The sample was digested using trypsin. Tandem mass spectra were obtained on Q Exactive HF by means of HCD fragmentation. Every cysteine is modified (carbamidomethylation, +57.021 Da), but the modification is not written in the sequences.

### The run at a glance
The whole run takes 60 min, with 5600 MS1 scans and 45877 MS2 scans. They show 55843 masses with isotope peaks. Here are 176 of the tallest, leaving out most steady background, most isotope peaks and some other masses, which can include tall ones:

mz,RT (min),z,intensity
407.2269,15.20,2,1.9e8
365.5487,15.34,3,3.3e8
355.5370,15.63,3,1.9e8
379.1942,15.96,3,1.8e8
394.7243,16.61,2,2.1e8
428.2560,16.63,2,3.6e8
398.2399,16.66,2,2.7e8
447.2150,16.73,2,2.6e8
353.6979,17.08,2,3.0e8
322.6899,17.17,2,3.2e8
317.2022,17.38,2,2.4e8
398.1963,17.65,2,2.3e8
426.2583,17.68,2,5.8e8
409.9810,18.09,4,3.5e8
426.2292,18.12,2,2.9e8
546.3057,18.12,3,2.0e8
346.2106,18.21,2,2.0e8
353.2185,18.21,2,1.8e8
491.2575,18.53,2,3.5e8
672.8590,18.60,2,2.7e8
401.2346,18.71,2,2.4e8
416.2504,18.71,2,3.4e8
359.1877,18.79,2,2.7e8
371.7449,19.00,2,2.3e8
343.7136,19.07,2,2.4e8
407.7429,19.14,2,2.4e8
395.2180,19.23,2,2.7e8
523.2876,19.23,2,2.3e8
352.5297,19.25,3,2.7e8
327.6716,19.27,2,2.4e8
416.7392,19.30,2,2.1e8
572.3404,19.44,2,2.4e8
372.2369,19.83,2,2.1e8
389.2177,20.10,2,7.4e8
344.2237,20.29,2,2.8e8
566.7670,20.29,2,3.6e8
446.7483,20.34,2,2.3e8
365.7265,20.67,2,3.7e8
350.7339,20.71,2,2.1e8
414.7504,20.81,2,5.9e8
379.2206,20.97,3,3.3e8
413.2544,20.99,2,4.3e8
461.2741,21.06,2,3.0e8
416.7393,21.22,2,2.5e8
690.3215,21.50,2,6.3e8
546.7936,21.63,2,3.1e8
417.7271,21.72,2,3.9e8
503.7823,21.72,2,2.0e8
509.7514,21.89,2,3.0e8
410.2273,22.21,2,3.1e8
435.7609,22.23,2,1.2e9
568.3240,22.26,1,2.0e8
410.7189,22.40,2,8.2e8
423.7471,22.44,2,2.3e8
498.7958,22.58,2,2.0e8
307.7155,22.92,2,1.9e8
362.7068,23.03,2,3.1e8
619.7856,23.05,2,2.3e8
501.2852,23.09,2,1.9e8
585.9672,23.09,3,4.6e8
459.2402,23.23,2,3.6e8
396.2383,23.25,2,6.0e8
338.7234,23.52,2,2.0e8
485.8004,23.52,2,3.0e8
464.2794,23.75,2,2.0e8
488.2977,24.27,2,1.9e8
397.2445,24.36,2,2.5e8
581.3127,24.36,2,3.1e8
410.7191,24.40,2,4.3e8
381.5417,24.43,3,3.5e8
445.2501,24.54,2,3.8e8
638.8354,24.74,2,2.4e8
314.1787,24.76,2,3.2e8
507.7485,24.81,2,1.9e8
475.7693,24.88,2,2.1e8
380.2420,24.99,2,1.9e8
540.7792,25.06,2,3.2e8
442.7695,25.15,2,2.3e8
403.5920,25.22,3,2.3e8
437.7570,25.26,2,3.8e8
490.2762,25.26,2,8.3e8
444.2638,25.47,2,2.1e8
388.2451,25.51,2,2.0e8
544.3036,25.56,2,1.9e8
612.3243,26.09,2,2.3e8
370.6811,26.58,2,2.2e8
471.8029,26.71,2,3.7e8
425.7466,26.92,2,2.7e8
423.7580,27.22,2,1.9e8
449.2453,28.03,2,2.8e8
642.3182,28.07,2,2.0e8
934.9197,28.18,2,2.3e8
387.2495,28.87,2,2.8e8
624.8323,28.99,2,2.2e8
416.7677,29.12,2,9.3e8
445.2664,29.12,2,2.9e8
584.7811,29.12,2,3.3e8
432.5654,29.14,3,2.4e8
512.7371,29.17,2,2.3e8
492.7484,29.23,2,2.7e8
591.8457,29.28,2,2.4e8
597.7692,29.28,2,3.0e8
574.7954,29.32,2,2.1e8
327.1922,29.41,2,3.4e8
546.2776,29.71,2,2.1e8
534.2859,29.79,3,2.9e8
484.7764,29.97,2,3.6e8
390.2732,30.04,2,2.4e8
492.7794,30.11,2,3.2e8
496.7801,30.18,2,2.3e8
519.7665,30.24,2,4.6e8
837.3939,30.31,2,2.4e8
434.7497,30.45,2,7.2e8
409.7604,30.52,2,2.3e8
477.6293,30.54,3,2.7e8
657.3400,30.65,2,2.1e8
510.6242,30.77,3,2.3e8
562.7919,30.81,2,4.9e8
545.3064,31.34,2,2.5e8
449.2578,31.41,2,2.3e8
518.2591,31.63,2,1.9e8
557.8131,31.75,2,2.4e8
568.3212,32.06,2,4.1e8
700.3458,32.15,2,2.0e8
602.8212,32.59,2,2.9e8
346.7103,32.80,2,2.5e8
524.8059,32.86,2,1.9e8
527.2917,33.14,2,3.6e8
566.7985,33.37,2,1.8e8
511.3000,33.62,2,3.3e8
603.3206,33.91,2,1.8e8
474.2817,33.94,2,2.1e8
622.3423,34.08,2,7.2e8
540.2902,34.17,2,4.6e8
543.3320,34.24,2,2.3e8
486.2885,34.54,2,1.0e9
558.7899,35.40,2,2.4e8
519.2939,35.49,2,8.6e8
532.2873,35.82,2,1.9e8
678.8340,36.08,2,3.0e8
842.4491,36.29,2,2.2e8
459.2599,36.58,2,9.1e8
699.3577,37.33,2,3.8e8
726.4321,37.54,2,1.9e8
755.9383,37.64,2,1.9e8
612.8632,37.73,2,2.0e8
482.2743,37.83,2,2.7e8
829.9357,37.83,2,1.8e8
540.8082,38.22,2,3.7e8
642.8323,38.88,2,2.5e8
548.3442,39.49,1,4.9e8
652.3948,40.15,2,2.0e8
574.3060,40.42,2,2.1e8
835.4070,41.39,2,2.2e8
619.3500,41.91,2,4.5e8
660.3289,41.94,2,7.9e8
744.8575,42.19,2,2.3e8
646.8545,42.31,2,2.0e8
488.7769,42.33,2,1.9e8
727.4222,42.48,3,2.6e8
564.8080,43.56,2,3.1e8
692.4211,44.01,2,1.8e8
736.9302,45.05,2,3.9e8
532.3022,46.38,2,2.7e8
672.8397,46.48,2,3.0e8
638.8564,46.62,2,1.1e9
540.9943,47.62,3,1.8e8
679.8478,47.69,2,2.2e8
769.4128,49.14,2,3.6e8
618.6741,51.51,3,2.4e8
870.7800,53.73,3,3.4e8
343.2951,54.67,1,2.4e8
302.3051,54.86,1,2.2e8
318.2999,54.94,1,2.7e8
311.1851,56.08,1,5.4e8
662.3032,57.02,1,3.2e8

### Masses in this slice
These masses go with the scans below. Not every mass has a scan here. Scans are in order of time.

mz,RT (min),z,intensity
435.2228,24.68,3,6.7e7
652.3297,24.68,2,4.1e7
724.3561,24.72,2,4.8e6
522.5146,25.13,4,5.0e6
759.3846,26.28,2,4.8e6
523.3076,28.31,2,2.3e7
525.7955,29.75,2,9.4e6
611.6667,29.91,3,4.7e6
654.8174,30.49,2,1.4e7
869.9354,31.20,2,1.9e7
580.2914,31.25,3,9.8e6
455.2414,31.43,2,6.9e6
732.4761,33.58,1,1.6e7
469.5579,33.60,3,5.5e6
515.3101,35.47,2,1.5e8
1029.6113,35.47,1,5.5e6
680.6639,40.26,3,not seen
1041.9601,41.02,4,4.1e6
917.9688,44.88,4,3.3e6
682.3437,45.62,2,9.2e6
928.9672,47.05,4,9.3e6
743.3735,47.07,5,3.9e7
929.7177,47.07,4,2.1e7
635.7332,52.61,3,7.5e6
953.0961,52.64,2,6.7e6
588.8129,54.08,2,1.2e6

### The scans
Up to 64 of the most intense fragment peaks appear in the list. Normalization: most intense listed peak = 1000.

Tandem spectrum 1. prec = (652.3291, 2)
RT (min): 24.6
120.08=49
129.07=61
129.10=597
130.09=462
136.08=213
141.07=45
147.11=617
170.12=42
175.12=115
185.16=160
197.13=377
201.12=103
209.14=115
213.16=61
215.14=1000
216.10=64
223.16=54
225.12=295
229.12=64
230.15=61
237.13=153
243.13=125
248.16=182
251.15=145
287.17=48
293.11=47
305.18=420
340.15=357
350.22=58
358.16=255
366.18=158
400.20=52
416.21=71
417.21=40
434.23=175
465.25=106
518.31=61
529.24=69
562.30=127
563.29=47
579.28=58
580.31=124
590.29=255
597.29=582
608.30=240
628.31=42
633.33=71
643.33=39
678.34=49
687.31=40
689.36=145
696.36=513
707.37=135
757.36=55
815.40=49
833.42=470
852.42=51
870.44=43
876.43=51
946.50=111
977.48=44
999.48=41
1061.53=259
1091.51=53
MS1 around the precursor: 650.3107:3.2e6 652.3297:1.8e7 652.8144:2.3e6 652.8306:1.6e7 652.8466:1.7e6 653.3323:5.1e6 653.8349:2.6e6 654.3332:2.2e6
Fragment assignments: y1-H2O+ at 129.10 | y1-NH3+ at 130.09 | immonium Y at 136.08 | y1+ at 147.11 | LD-CO internal at 201.12 | HV-CO internal at 209.14 | a2+ at 215.14 | LH-CO internal at 223.16 | b2-H2O+ at 225.12 | LD internal at 229.12 | y2-H2O+ at 230.15 | HV internal at 237.13 | b2+ at 243.13 | y2+ at 248.16 | LH internal at 251.15 | y3-H2O+ at 287.17 | YE internal at 293.11 | y3+ at 305.18 | b3-H2O+ at 340.15 | LHV internal at 350.22 | b3+ at 358.16 | DLH internal at 366.18 | HVY internal at 400.20 | y4-H2O+ at 416.21 | y7++ at 417.21 | y4+ at 434.23 | DLHV internal at 465.25 | HVYE internal at 529.24 | b10++ at 579.28 | a5+ at 580.31 | b5-H2O+ at 590.29 | y5+ at 597.29 | b5+ at 608.30 | parent-H2O++ at 643.33 | y6-H2O+ at 678.34 | b6-H2O+ at 689.36 | y6+ at 696.36 | b6+ at 707.37 | y7-H2O+ at 815.40 | y7+ at 833.42 | b7-H2O+ at 852.42 | b7+ at 870.44 | y8+ at 946.50 | b8+ at 999.48 | y9+ at 1061.53
Interpretation: ELDLHVYEGTK
Match probability: 0.99

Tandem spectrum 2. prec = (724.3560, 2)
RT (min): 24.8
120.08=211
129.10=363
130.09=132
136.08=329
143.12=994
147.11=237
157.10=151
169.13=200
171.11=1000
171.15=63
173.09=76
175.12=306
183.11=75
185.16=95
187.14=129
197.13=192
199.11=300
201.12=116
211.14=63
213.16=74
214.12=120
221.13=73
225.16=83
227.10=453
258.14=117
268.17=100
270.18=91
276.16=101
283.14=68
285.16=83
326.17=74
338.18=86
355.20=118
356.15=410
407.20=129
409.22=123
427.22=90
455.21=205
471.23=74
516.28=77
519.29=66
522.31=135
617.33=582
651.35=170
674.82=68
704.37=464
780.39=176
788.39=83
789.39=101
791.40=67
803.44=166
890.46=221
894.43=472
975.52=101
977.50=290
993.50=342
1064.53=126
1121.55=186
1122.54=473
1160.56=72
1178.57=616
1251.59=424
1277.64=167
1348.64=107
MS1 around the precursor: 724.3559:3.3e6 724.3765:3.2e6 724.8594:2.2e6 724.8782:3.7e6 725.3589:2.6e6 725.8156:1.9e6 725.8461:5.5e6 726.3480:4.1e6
Fragment assignments: immonium Y at 136.08 | a2+ at 169.13 | y1+ at 175.12 | b2+ at 197.13 | b3+ at 326.17 | y2+ at 338.18 | PEE internal at 356.15 | y3+ at 409.22 | a4+ at 427.22 | b4+ at 455.21 | y4+ at 522.31 | y5+ at 651.35 | y11++ at 674.82 | y6+ at 780.39 | y7+ at 894.43 | y8+ at 993.50 | y9+ at 1122.54 | y10+ at 1251.59 | y11+ at 1348.64
Interpretation: VPEEVNEELAYR
Match probability: 0.99

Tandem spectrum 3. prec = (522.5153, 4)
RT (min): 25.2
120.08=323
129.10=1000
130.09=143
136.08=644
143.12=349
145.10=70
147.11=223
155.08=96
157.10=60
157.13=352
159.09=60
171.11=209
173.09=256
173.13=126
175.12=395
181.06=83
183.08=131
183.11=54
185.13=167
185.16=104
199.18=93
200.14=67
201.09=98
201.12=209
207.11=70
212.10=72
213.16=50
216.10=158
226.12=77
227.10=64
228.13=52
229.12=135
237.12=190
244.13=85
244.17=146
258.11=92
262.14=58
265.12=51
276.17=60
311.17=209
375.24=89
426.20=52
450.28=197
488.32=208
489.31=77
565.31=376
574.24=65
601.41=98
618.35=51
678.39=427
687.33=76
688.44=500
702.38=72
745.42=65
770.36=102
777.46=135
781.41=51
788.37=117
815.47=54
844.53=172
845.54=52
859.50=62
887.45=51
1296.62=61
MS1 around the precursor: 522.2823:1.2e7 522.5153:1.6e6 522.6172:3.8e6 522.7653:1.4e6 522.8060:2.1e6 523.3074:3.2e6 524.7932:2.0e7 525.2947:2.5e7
Fragment assignments: y1-H2O+ at 129.10 | y1-NH3+ at 130.09 | immonium Y at 136.08 | a2+ at 143.12 | y1+ at 147.11 | b2+ at 171.11 | y2-H2O+ at 244.13 | a3+ at 244.17 | y2+ at 262.14 | y4+ at 489.31 | y5+ at 618.35 | y6+ at 781.41 | y11+ at 1296.62
Interpretation: VATYDLKPEMSAYEVKDK
Match probability: 0.90

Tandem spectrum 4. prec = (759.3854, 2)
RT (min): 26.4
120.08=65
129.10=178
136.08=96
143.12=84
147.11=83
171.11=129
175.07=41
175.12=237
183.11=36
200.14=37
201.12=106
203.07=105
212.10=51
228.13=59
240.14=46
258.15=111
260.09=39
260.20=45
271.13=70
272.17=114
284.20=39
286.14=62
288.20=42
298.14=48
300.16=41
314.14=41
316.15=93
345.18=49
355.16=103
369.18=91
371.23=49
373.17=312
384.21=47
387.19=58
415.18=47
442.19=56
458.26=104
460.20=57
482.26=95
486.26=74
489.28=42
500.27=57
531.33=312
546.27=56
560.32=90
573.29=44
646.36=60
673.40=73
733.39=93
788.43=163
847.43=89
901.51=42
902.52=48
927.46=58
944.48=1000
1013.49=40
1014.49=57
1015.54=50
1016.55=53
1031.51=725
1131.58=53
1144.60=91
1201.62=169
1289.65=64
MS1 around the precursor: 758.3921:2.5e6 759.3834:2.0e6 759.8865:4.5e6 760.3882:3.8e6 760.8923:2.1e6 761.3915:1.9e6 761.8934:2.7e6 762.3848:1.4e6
Fragment assignments: LG-CO internal at 143.12 | LG internal at 171.11 | a2+ at 175.07 | y1+ at 175.12 | LS-H2O internal at 183.11 | LS internal at 201.12 | b2+ at 203.07 | PN internal at 212.10 | GLS-H2O internal at 240.14 | GLS internal at 258.15 | SDG internal at 260.09 | LGL internal at 284.20 | DLG internal at 286.14 | y2+ at 288.20 | b3-H2O+ at 298.14 | b3+ at 316.15 | a4+ at 345.18 | b4-H2O+ at 355.16 | LGLS internal at 371.23 | b4+ at 373.17 | a5+ at 458.26 | b5+ at 486.26 | y5+ at 531.33 | b6+ at 573.29 | y6+ at 646.36 | y7+ at 733.39 | y8+ at 847.43 | y9-NH3+ at 927.46 | y9+ at 944.48 | y10-H2O+ at 1013.49 | y10-NH3+ at 1014.49 | y10+ at 1031.51 | y11+ at 1144.60 | y12+ at 1201.62
Interpretation: SDLGLSPNSDGSVIR with an M+1 precursor
Match probability: 0.99

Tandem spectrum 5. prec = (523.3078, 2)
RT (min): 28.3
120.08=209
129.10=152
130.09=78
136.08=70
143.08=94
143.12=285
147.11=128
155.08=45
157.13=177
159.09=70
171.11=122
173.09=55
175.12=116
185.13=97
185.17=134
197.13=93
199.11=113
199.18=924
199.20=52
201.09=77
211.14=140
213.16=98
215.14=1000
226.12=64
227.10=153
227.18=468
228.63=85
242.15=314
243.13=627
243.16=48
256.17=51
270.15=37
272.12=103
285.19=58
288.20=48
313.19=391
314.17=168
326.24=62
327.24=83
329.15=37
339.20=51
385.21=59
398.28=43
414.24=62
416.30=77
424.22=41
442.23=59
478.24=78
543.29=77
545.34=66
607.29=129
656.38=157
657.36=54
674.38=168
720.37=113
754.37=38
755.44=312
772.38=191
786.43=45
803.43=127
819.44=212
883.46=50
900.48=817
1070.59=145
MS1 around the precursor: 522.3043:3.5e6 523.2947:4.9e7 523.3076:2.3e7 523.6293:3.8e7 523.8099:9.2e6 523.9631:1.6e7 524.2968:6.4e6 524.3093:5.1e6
Fragment assignments: y1+ at 175.12 | a2+ at 199.18 | b2+ at 227.18 | b3+ at 326.24 | y4+ at 478.24 | y5-CH4SO+ at 543.29 | y5+ at 607.29 | y6-CH4SO+ at 656.38 | y6+ at 720.37 | y7-CH4SO+ at 755.44 | y7+ at 819.44
Interpretation: IIVLEVM[Oxidation]GR
Match probability: 0.99

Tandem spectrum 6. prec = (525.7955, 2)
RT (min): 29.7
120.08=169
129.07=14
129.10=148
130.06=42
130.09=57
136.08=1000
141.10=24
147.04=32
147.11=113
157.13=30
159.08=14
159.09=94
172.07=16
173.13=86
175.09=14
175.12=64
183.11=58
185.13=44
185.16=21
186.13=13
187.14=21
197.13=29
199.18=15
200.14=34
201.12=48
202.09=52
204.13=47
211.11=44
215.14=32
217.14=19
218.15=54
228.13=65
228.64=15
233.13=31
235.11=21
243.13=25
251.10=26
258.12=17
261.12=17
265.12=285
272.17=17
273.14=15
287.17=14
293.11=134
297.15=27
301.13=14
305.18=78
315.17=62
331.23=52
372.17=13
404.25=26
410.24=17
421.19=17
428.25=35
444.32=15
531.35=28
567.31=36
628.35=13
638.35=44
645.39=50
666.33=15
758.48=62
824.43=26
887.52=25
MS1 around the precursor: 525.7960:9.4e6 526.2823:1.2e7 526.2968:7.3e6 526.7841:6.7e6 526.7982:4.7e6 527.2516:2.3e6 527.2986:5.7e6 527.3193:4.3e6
Fragment assignments: y1-H2O+ at 129.10 | y1-NH3+ at 130.09 | immonium Y at 136.08 | y1+ at 147.11 | LA-CO internal at 157.13 | LA internal at 185.13 | y2-H2O+ at 200.14 | y2-NH3+ at 201.12 | EI-CO internal at 215.14 | y2+ at 218.15 | IN internal at 228.13 | EI internal at 243.13 | a2+ at 265.12 | b2+ at 293.11 | INS-H2O internal at 297.15 | INS internal at 315.17 | y3+ at 331.23 | INSL internal at 428.25 | y4+ at 444.32 | y5+ at 531.35 | y6+ at 645.39 | y7+ at 758.48 | y8+ at 887.52
Interpretation: YEINSLLAK
Match probability: 0.99

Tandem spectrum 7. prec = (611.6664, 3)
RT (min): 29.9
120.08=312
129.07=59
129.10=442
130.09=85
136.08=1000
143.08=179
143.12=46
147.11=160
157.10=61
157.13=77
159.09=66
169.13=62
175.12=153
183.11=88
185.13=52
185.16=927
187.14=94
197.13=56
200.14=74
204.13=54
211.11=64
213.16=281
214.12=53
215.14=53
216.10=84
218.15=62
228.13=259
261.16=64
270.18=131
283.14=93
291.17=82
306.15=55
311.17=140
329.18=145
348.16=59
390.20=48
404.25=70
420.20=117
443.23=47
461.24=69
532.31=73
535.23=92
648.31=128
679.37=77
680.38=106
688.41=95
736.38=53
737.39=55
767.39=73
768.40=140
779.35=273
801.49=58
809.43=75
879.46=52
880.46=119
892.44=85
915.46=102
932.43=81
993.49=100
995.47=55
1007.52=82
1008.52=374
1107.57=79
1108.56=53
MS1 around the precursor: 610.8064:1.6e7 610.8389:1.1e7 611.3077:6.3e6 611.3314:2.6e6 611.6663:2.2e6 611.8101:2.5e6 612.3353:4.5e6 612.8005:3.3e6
Fragment assignments: y1-H2O+ at 129.10 | y1-NH3+ at 130.09 | immonium Y at 136.08 | y1+ at 147.11 | y2+ at 261.16 | y3+ at 390.20 | b6+ at 688.41 | b7+ at 801.49 | y8+ at 932.43
Interpretation: KVPYSIIVGENELENK with an M+1 precursor
Match probability: 0.85
Not ruled out: something else, probability 0.15

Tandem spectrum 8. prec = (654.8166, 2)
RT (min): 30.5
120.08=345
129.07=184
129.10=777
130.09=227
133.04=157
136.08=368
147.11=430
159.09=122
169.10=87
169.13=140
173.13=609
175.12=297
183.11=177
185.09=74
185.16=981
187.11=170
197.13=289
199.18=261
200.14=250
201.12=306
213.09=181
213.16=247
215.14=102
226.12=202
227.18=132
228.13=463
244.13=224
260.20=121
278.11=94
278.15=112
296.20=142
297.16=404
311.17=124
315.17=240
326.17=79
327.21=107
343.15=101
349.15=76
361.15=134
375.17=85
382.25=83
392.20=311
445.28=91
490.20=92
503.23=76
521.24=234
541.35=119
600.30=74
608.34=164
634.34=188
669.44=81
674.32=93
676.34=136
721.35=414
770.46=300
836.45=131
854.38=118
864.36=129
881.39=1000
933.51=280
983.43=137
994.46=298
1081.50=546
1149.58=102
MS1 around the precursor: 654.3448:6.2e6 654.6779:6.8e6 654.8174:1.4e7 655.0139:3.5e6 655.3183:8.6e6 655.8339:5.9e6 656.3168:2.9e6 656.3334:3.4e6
Fragment assignments: b2+ at 129.07 | y1-H2O+ at 129.10 | y1-NH3+ at 130.09 | immonium C(cam) at 133.04 | y1+ at 147.11 | a3+ at 200.14 | GVS-H2O internal at 226.12 | b3+ at 228.13 | GVS internal at 244.13 | y2+ at 278.15 | b4-H2O+ at 297.16 | b4+ at 315.17 | SIC internal at 361.15 | y3-NH3+ at 375.17 | y3+ at 392.20 | CSLE internal at 490.20 | y4-H2O+ at 503.23 | y4+ at 521.24 | y7-NH3+ at 864.36 | y7+ at 881.39 | y8+ at 994.46 | y9+ at 1081.50
Interpretation: AGVSICSLENMK
Match probability: 0.99
Apparently also in the isolation window: VINLDKESEPDIYNAIK [z=3] - b2+ at 213.16 | y2+ at 260.20 | y4+ at 445.28 | y5+ at 608.34 | y7+ at 836.45 | y8+ at 933.51 | y10+ at 1149.58

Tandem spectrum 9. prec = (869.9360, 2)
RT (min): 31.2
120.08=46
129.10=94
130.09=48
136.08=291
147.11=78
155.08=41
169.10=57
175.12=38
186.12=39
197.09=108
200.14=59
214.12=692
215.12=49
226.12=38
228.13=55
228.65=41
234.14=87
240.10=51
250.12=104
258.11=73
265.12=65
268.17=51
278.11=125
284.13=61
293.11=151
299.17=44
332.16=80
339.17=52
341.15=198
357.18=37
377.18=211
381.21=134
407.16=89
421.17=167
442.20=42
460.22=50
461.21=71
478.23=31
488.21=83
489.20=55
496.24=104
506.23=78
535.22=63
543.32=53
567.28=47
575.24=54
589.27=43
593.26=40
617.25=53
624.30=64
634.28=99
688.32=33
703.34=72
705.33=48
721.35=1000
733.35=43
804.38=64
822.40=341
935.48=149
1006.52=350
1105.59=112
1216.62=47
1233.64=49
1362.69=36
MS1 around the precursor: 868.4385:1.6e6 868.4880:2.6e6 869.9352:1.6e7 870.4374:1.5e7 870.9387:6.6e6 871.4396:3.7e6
Fragment assignments: immonium F at 120.08 | y1-H2O+ at 129.10 | y1-NH3+ at 130.09 | immonium Y at 136.08 | y1+ at 147.11 | PG internal at 155.08 | a2+ at 186.12 | b2-NH3+ at 197.09 | QV-CO internal at 200.14 | b2+ at 214.12 | PGA internal at 226.12 | QV internal at 228.13 | y2+ at 234.14 | EQ-H2O internal at 240.10 | NY-CO internal at 250.12 | EQ internal at 258.11 | YE-CO internal at 265.12 | NY internal at 278.11 | YE internal at 293.11 | QVA internal at 299.17 | EQV-H2O internal at 339.17 | PGAD internal at 341.15 | EQV internal at 357.18 | b3+ at 377.18 | y3+ at 381.21 | NYE internal at 407.16 | YEQ internal at 421.17 | y4-H2O+ at 478.23 | b4-H2O+ at 488.21 | b4-NH3+ at 489.20 | y4+ at 496.24 | b4+ at 506.23 | NYEQ internal at 535.22 | y5+ at 567.28 | PGADFS internal at 575.24 | b5-NH3+ at 617.25 | y6+ at 624.30 | b5+ at 634.28 | y7-H2O+ at 703.34 | y7+ at 721.35 | b6+ at 733.35 | b7+ at 804.38 | y8+ at 822.40 | y9+ at 935.48 | y10+ at 1006.52 | y11+ at 1105.59 | y12-NH3+ at 1216.62 | y12+ at 1233.64 | y13+ at 1362.69
Interpretation: VNYEQVALTPGADFSK
Match probability: 0.99

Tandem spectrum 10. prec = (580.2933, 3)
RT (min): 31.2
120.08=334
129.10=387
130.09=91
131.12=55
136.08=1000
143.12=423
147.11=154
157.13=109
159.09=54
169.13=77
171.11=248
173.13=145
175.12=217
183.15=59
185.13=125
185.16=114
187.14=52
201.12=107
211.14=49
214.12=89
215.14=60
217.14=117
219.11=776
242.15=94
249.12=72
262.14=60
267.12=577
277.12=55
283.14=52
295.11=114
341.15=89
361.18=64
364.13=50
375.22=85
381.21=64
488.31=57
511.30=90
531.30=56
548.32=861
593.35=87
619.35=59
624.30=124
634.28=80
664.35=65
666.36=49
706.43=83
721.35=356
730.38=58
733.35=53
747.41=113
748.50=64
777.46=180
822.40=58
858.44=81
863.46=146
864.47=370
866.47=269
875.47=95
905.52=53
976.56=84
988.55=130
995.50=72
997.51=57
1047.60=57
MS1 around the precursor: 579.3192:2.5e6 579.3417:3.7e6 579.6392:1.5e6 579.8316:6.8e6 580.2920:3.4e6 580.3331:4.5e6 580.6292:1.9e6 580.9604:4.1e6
Same neutral mass as scan 9, in a different charge state and at about the same time. Recurring here: scan 9's b2+, b5+, b6+, y1+, y3+, y6+, y7+ and y8+.
Fragment assignments: immonium F at 120.08 | y1-H2O+ at 129.10 | y1-NH3+ at 130.09 | immonium Y at 136.08 | y1+ at 147.11 | b2+ at 214.12 | PGAD internal at 341.15 | y7++ at 361.18 | y3+ at 381.21 | y6+ at 624.30 | b5+ at 634.28 | y7+ at 721.35 | b6+ at 733.35 | y8+ at 822.40
Interpretation: VNYEQVALTPGADFSK
Match probability: 0.99
Apparently also in the isolation window: IAAQAITFIGR [z=2] - y1+ at 175.12 | b2+ at 185.13 | y7+ at 777.46 | y8+ at 905.52 | y9+ at 976.56 | y10+ at 1047.60

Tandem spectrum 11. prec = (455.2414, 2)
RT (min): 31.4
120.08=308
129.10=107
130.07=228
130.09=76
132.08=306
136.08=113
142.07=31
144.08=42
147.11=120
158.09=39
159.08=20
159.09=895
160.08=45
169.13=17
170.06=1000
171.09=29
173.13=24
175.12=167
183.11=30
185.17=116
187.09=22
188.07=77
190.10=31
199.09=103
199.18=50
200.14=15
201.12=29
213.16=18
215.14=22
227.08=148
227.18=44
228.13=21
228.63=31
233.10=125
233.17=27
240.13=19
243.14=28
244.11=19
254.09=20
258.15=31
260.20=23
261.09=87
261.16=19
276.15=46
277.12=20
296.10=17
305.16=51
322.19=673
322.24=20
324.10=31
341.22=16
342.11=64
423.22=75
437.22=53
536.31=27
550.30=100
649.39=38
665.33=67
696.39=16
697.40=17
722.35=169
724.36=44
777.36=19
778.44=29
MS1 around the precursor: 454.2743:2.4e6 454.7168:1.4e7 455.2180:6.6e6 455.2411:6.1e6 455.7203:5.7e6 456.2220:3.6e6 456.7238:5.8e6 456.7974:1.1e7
Fragment assignments: immonium F at 120.08 | y1-H2O+ at 129.10 | y1-NH3+ at 130.09 | y1+ at 147.11 | a2+ at 233.10 | y2-H2O+ at 258.15 | b2+ at 261.09 | y2+ at 276.15 | y3+ at 423.22 | y4+ at 536.31 | y5+ at 649.39 | y6+ at 778.44
Interpretation: MELIFEK
Match probability: 0.99
Apparently also in the isolation window: WGDLDFR [z=2] - y1+ at 175.12 | b2+ at 244.11 | y2+ at 322.19 | y3+ at 437.22 | y4+ at 550.30 | y5+ at 665.33 | y6+ at 722.35

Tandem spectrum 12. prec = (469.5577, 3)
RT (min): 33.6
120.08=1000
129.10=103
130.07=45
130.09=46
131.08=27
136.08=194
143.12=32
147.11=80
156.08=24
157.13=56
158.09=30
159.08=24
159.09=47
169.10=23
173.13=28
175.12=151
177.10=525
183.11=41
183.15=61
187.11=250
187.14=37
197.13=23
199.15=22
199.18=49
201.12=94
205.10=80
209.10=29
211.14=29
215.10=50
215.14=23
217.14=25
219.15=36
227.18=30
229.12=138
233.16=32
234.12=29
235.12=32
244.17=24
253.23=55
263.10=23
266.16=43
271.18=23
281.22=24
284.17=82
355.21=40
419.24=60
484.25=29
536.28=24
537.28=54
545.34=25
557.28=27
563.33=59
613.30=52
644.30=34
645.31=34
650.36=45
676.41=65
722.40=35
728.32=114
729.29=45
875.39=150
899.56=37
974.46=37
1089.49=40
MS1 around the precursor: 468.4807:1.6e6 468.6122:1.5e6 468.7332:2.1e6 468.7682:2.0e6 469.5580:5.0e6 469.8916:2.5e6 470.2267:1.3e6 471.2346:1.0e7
Fragment assignments: immonium F at 120.08 | y1-H2O+ at 129.10 | y1-NH3+ at 130.09 | y1+ at 147.11 | a2+ at 177.10 | DV-CO internal at 187.11 | ID-CO internal at 201.12 | b2+ at 205.10 | AH internal at 209.10 | DV internal at 215.10 | ID internal at 229.12 | FD internal at 263.10 | y2-H2O+ at 266.16 | y2+ at 284.17 | y3+ at 355.21 | y4+ at 484.25 | y5+ at 613.30 | y6+ at 728.32 | y7+ at 875.39 | y8+ at 974.46 | y9+ at 1089.49
Interpretation: GFIDVFDEEAHK
Match probability: 0.99

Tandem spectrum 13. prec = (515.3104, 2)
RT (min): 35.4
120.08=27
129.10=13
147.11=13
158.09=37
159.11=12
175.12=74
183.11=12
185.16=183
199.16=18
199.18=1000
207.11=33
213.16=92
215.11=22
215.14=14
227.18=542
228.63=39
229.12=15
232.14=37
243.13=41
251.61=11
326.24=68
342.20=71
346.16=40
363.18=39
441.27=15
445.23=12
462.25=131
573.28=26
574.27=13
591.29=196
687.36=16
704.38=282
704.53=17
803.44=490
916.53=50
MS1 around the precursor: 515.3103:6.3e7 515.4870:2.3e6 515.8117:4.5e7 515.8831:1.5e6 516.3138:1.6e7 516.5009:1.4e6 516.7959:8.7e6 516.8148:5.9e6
Against scan 5, the neutral mass is about 15.99 Da lighter. Recurring here: that scan's b2+, b3+ and y1+. Shifted by that mass: that scan's y4+ to 462.25, y5+ to 591.29, y6+ to 704.38, y7+ to 803.44.
Fragment assignments: y1-NH3+ at 158.09 | y1+ at 175.12 | IV-CO internal at 185.16 | a2+ at 199.18 | IV internal at 213.16 | y2-NH3+ at 215.11 | LE-CO internal at 215.14 | b2+ at 227.18 | y2+ at 232.14 | LE internal at 243.13 | b3+ at 326.24 | VLE internal at 342.20 | y3-NH3+ at 346.16 | y3+ at 363.18 | VLEV internal at 441.27 | y4-NH3+ at 445.23 | y4+ at 462.25 | y5-H2O+ at 573.28 | y5+ at 591.29 | y6+ at 704.38 | y7+ at 803.44 | y8+ at 916.53
Interpretation: IIVLEVMGR
Match probability: 0.99

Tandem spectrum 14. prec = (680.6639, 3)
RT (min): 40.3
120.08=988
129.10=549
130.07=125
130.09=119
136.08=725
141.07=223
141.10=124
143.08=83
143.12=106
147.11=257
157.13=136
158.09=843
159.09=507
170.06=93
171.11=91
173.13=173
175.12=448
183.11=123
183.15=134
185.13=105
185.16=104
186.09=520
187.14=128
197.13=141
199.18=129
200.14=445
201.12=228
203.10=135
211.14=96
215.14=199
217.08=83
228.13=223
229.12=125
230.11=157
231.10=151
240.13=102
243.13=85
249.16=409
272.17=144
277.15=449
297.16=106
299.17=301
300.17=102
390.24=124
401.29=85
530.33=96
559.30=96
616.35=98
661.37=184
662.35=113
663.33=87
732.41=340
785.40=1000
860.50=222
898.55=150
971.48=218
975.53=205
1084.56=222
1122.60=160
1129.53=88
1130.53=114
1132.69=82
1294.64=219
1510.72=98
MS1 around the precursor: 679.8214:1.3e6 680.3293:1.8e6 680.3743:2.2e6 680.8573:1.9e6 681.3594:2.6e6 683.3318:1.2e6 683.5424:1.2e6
Fragment assignments: immonium Y at 136.08 | a2+ at 158.09 | y1+ at 175.12 | b2+ at 186.09 | b3+ at 299.17 | y3+ at 401.29 | y4+ at 530.33 | y5+ at 661.37 | y6+ at 732.41 | y7+ at 860.50 | y8+ at 975.53 | y13+ at 1510.72
Interpretation: NALTEAEGDYDKAMEIIR with an M+1 precursor
Match probability: 0.99

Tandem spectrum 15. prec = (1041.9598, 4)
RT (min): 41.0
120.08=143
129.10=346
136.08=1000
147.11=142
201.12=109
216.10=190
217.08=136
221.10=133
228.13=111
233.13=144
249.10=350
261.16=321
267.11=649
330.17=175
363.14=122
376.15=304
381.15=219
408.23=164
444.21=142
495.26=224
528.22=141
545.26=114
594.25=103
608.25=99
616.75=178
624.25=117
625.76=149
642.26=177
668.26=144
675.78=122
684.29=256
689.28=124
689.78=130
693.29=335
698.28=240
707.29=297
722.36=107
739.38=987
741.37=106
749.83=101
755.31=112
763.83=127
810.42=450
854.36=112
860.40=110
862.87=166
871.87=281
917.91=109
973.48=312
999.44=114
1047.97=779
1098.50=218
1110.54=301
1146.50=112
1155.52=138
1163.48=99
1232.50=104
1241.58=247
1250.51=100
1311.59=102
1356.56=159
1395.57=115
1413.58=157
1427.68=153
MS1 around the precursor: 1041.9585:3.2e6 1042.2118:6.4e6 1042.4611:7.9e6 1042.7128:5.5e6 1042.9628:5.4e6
Fragment assignments: immonium F at 120.08 | y1-H2O+ at 129.10 | immonium Y at 136.08 | y1+ at 147.11 | NT internal at 216.10 | TD internal at 217.08 | LN internal at 228.13 | b2-H2O+ at 249.10 | y2+ at 261.16 | b2+ at 267.11 | ITD internal at 330.17 | b3-H2O+ at 363.14 | PYD internal at 376.15 | b3+ at 381.15 | y3+ at 408.23 | TDLN internal at 444.21 | y4+ at 495.26 | b4+ at 528.22 | b10-H2O++ at 616.75 | b5-H2O+ at 624.25 | b10++ at 625.76 | b5+ at 642.26 | PYDYE internal at 668.26 | b11-H2O++ at 698.28 | b11++ at 707.29 | y6-NH3+ at 722.36 | y6+ at 739.38 | b12++ at 763.83 | y7+ at 810.42 | y14++ at 860.40 | b14-H2O++ at 862.87 | b14++ at 871.87 | y15++ at 917.91 | y8+ at 973.48 | y16++ at 999.44 | y17++ at 1047.97 | y18++ at 1098.50 | y9+ at 1110.54 | y19-H2O++ at 1146.50 | y19++ at 1155.52 | b9+ at 1163.48 | b10-H2O+ at 1232.50 | y10+ at 1241.58 | b10+ at 1250.51 | y22-NH3++ at 1311.59 | b11-H2O+ at 1395.57 | b11+ at 1413.58 | y12+ at 1427.68
Interpretation: EHNFNKYDDSYITDLNTPYDYESVMHYAPFSFNK
Match probability: 0.99

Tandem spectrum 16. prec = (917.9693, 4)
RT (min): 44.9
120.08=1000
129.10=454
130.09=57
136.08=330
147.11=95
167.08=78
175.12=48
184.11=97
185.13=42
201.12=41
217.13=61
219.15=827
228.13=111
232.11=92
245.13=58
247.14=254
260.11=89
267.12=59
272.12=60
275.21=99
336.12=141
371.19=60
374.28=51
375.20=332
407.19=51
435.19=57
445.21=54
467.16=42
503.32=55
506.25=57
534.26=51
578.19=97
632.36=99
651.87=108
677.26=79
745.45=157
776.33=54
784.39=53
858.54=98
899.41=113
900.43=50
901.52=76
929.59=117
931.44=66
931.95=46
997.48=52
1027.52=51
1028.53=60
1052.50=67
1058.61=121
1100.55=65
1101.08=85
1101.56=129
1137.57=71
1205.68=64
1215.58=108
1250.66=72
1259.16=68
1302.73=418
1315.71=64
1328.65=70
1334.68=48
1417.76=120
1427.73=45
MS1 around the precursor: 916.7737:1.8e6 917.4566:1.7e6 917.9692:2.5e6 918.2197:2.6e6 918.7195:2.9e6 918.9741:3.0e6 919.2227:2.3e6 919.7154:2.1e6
Fragment assignments: no assignments
Interpretation: unassigned

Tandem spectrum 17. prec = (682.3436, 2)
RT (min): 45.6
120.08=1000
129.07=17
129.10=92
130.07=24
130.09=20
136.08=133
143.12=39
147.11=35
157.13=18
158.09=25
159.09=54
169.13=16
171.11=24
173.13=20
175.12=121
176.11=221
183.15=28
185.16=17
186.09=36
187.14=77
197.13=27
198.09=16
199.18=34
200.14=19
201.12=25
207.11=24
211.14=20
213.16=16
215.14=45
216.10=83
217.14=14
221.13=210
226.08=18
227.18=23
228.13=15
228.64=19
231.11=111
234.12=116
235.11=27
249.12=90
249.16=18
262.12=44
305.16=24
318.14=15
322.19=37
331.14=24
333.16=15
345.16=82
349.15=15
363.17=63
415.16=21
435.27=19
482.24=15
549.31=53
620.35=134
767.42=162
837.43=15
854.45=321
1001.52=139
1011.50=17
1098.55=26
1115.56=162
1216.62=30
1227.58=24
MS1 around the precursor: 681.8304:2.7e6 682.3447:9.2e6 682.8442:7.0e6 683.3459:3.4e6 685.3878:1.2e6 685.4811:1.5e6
Fragment assignments: immonium F at 120.08 | y1-NH3+ at 158.09 | y1+ at 175.12 | AN internal at 186.09 | TN-H2O internal at 198.09 | NL-CO internal at 200.14 | FS-CO internal at 207.11 | TN internal at 216.10 | a2+ at 221.13 | NL internal at 228.13 | b2-H2O+ at 231.11 | NF-CO internal at 234.12 | FS internal at 235.11 | b2+ at 249.12 | NF internal at 262.12 | y2-NH3+ at 305.16 | y2+ at 322.19 | NFS-H2O internal at 331.14 | FAN internal at 333.16 | b3-H2O+ at 345.16 | NFS internal at 349.15 | b3+ at 363.17 | y3+ at 435.27 | y4+ at 549.31 | y5+ at 620.35 | y6+ at 767.42 | y7-NH3+ at 837.43 | y7+ at 854.45 | y8+ at 1001.52 | y9+ at 1115.56 | y10+ at 1216.62
Interpretation: FTNFSFANLFR
Match probability: 0.99

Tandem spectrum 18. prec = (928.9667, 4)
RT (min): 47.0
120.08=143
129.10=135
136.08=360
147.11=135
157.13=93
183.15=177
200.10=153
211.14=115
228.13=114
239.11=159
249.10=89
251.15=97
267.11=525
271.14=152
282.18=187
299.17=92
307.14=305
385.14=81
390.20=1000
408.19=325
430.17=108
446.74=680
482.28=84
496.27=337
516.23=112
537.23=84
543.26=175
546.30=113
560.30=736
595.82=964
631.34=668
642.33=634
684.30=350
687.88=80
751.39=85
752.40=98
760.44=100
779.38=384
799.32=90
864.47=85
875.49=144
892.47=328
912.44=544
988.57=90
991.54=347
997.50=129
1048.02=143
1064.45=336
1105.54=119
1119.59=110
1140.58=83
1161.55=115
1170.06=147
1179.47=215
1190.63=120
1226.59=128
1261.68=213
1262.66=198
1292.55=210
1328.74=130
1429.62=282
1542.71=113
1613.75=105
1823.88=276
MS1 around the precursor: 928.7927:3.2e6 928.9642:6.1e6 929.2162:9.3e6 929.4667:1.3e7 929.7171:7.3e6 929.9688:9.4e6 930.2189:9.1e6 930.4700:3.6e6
Fragment assignments: immonium F at 120.08 | y1-H2O+ at 129.10 | immonium Y at 136.08 | y1+ at 147.11 | LP-CO internal at 183.15 | QA internal at 200.10 | LP internal at 211.14 | VQ internal at 228.13 | a2+ at 239.11 | b2-H2O+ at 249.10 | HL internal at 251.15 | b2+ at 267.11 | QAA internal at 271.14 | PIA internal at 282.18 | VQA internal at 299.17 | y2+ at 307.14 | b6++ at 390.20 | y3+ at 408.19 | b3+ at 430.17 | b7++ at 446.74 | b8++ at 496.27 | y4+ at 537.23 | b4+ at 543.26 | b9++ at 560.30 | b10++ at 595.82 | b11++ at 631.34 | b5+ at 642.33 | y5+ at 684.30 | b12++ at 687.88 | a6+ at 751.39 | b13++ at 752.40 | b6+ at 779.38 | y6+ at 799.32 | a7+ at 864.47 | b7+ at 892.47 | y16++ at 912.44 | b8+ at 991.54 | y18++ at 997.50 | y19++ at 1048.02 | y9+ at 1064.45 | y20++ at 1105.54 | b9+ at 1119.59 | y21++ at 1170.06 | y10+ at 1179.47 | b10+ at 1190.63 | y22++ at 1226.59 | b11+ at 1261.68 | y11+ at 1292.55 | y12+ at 1429.62 | y13+ at 1542.71 | y14+ at 1613.75 | y16+ at 1823.88
Interpretation: HEYLVHLVQAAIEDTGLPIALHLDHGADFETCK
Match probability: 0.99

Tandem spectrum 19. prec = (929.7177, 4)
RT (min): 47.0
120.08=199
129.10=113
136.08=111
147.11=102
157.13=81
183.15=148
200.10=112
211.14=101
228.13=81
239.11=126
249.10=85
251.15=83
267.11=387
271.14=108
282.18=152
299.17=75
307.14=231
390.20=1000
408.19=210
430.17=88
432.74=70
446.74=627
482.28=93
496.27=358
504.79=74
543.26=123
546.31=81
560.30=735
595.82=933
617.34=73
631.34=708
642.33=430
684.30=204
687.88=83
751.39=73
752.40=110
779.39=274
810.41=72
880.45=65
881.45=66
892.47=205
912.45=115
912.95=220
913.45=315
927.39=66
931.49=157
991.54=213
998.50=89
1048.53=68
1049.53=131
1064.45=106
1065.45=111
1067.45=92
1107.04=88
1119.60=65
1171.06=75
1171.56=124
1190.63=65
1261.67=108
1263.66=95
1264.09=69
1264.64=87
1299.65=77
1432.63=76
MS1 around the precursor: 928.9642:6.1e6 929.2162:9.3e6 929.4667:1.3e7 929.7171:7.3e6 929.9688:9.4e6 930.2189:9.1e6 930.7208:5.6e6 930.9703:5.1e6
Fragment assignments: immonium F at 120.08 | y1-H2O+ at 129.10 | immonium Y at 136.08 | y1+ at 147.11 | LP-CO internal at 183.15 | QA internal at 200.10 | LP internal at 211.14 | VQ internal at 228.13 | a2+ at 239.11 | b2-H2O+ at 249.10 | HL internal at 251.15 | b2+ at 267.11 | QAA internal at 271.14 | PIA internal at 282.18 | VQA internal at 299.17 | y2+ at 307.14 | b6++ at 390.20 | y3+ at 408.19 | b3+ at 430.17 | b7++ at 446.74 | b8++ at 496.27 | b4+ at 543.26 | b9++ at 560.30 | b10++ at 595.82 | b11++ at 631.34 | b5+ at 642.33 | y5+ at 684.30 | b12++ at 687.88 | a6+ at 751.39 | b13++ at 752.40 | b6+ at 779.39 | b7+ at 892.47 | y16++ at 912.45 | y16++ 13C at 912.95 | y16++ 13C2 at 913.45 | y8+ at 927.39 | b8+ at 991.54 | y9+ at 1064.45 | y9+ 13C at 1065.45 | b9+ at 1119.60 | b10+ at 1190.63 | b11+ at 1261.67
Interpretation: HEYLVHLVQAAIEDTGLPIALHLDHGADFETCK with an M+3 precursor
Match probability: 0.99

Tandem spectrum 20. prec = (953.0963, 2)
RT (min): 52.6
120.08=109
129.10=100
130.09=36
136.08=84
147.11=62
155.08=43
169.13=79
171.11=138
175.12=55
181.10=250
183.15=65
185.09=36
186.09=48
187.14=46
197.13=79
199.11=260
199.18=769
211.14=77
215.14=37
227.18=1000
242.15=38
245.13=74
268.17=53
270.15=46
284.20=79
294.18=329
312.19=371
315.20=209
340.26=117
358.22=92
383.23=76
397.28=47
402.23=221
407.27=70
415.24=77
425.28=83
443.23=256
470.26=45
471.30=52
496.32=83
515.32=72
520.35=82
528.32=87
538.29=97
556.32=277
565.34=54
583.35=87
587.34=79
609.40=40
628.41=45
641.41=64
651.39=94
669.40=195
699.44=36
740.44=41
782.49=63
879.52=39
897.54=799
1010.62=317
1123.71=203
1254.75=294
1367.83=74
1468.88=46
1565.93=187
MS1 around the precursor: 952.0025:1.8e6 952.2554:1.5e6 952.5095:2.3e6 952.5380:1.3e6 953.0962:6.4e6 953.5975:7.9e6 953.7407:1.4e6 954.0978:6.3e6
Fragment assignments: y1-H2O+ at 129.10 | y1-NH3+ at 130.09 | y1+ at 147.11 | PT-CO internal at 171.11 | PT-H2O internal at 181.10 | LP-CO internal at 183.15 | SP internal at 185.09 | TI-CO internal at 187.14 | TI-H2O internal at 197.13 | PT internal at 199.11 | a2+ at 199.18 | LP internal at 211.14 | TI internal at 215.14 | b2+ at 227.18 | IM internal at 245.13 | PTA internal at 270.15 | LPT-H2O internal at 294.18 | LPT internal at 312.19 | y3+ at 315.20 | b3+ at 340.26 | IML internal at 358.22 | LPTA internal at 383.23 | y4+ at 402.23 | PTIM internal at 443.23 | IMLL internal at 471.30 | PTALL internal at 496.32 | y5+ at 515.32 | b5-H2O+ at 520.35 | PTIML internal at 556.32 | PTALLS internal at 583.35 | y6+ at 628.41 | PTIMLL internal at 669.40 | y7+ at 699.44 | b7+ at 782.49 | y9+ at 897.54 | y10+ at 1010.62 | y11+ at 1123.71 | y12+ at 1254.75 | y13+ at 1367.83 | y14+ at 1468.88 | y15+ at 1565.93
Interpretation: IILPTIMLLPTALLSPAK
Match probability: 0.99

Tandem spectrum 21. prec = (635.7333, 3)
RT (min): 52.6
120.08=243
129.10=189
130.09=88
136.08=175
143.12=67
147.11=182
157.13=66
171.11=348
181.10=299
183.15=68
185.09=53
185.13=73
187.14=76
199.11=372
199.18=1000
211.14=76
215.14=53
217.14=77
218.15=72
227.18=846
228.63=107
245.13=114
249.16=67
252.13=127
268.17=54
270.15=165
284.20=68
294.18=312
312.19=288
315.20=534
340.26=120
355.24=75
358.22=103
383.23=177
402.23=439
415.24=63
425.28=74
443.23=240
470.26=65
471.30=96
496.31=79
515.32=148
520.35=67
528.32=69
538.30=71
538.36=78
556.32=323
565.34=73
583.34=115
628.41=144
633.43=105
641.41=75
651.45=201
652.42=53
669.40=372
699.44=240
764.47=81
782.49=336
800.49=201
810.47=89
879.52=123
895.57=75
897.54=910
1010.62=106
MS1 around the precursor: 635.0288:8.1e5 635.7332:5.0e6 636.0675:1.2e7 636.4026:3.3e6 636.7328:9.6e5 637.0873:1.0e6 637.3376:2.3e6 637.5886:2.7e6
The same neutral mass as scan 20, in a different charge state and at about the same time. The peaks in common include scan 20's y1+, y3+, y4+, y5+, y6+, y7+, y9+ and y10+.
Fragment assignments: y1-H2O+ at 129.10 | y1-NH3+ at 130.09 | y1+ at 147.11 | AL-CO internal at 157.13 | PT-CO internal at 171.11 | PT-H2O internal at 181.10 | LP-CO internal at 183.15 | SP internal at 185.09 | AL internal at 185.13 | TI-CO internal at 187.14 | PT internal at 199.11 | a2+ at 199.18 | LP internal at 211.14 | TI internal at 215.14 | IM-CO internal at 217.14 | y2+ at 218.15 | b2+ at 227.18 | IM internal at 245.13 | y5-H2O++ at 249.16 | PTA-H2O internal at 252.13 | PTA internal at 270.15 | LPT-H2O internal at 294.18 | LPT internal at 312.19 | y3+ at 315.20 | b3+ at 340.26 | IML internal at 358.22 | LPTA internal at 383.23 | y4+ at 402.23 | ILPT internal at 425.28 | PTIM internal at 443.23 | IMLL internal at 471.30 | PTALL internal at 496.31 | y5+ at 515.32 | b5-H2O+ at 520.35 | b5+ at 538.36 | PTIML internal at 556.32 | PTALLS internal at 583.34 | y6+ at 628.41 | b6-H2O+ at 633.43 | b6+ at 651.45 | PTIMLL internal at 669.40 | y7+ at 699.44 | b7-H2O+ at 764.47 | b7+ at 782.49 | y8+ at 800.49 | y9-H2O+ at 879.52 | b8+ at 895.57 | y9+ at 897.54 | y10+ at 1010.62
Interpretation: IILPTIMLLPTALLSPAK
Match probability: 0.99

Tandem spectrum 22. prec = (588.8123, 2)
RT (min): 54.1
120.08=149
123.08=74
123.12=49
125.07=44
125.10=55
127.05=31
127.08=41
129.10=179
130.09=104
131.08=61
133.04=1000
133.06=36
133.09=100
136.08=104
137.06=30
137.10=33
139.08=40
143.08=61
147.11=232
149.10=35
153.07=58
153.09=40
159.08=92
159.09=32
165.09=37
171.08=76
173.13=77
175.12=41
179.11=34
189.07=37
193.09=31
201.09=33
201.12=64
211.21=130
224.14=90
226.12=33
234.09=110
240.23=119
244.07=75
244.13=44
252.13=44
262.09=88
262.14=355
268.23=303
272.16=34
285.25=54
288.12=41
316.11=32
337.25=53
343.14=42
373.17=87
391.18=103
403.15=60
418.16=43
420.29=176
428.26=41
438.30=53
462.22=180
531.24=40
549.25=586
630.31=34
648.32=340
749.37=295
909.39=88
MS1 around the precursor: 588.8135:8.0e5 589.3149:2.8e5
Fragment assignments: no assignments
Interpretation: unidentified

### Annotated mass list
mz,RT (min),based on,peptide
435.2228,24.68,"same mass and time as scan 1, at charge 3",ELDLHVYEGTK
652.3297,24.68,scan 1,ELDLHVYEGTK
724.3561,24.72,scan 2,VPEEVNEELAYR
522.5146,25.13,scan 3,VATYDLKPEMSAYEVKDK
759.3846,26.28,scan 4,SDLGLSPNSDGSVIR with an M+1 precursor
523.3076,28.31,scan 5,IIVLEVM[Oxidation]GR
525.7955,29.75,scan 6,YEINSLLAK
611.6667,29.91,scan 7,KVPYSIIVGENELENK with an M+1 precursor
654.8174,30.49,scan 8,AGVSICSLENMK
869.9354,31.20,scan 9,VNYEQVALTPGADFSK
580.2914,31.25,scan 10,VNYEQVALTPGADFSK
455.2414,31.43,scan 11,MELIFEK
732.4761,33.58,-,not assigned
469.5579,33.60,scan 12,GFIDVFDEEAHK
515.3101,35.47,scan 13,IIVLEVMGR
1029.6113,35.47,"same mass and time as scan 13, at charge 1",IIVLEVMGR
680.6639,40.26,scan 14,NALTEAEGDYDKAMEIIR with an M+1 precursor
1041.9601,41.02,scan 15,EHNFNKYDDSYITDLNTPYDYESVMHYAPFSFNK
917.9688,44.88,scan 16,not assigned
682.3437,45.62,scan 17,FTNFSFANLFR
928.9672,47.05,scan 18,HEYLVHLVQAAIEDTGLPIALHLDHGADFETCK
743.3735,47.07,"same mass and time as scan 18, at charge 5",HEYLVHLVQAAIEDTGLPIALHLDHGADFETCK
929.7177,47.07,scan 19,HEYLVHLVQAAIEDTGLPIALHLDHGADFETCK with an M+3 precursor
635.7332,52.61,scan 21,IILPTIMLLPTALLSPAK
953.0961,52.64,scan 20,IILPTIMLLPTALLSPAK
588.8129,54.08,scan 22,not assigned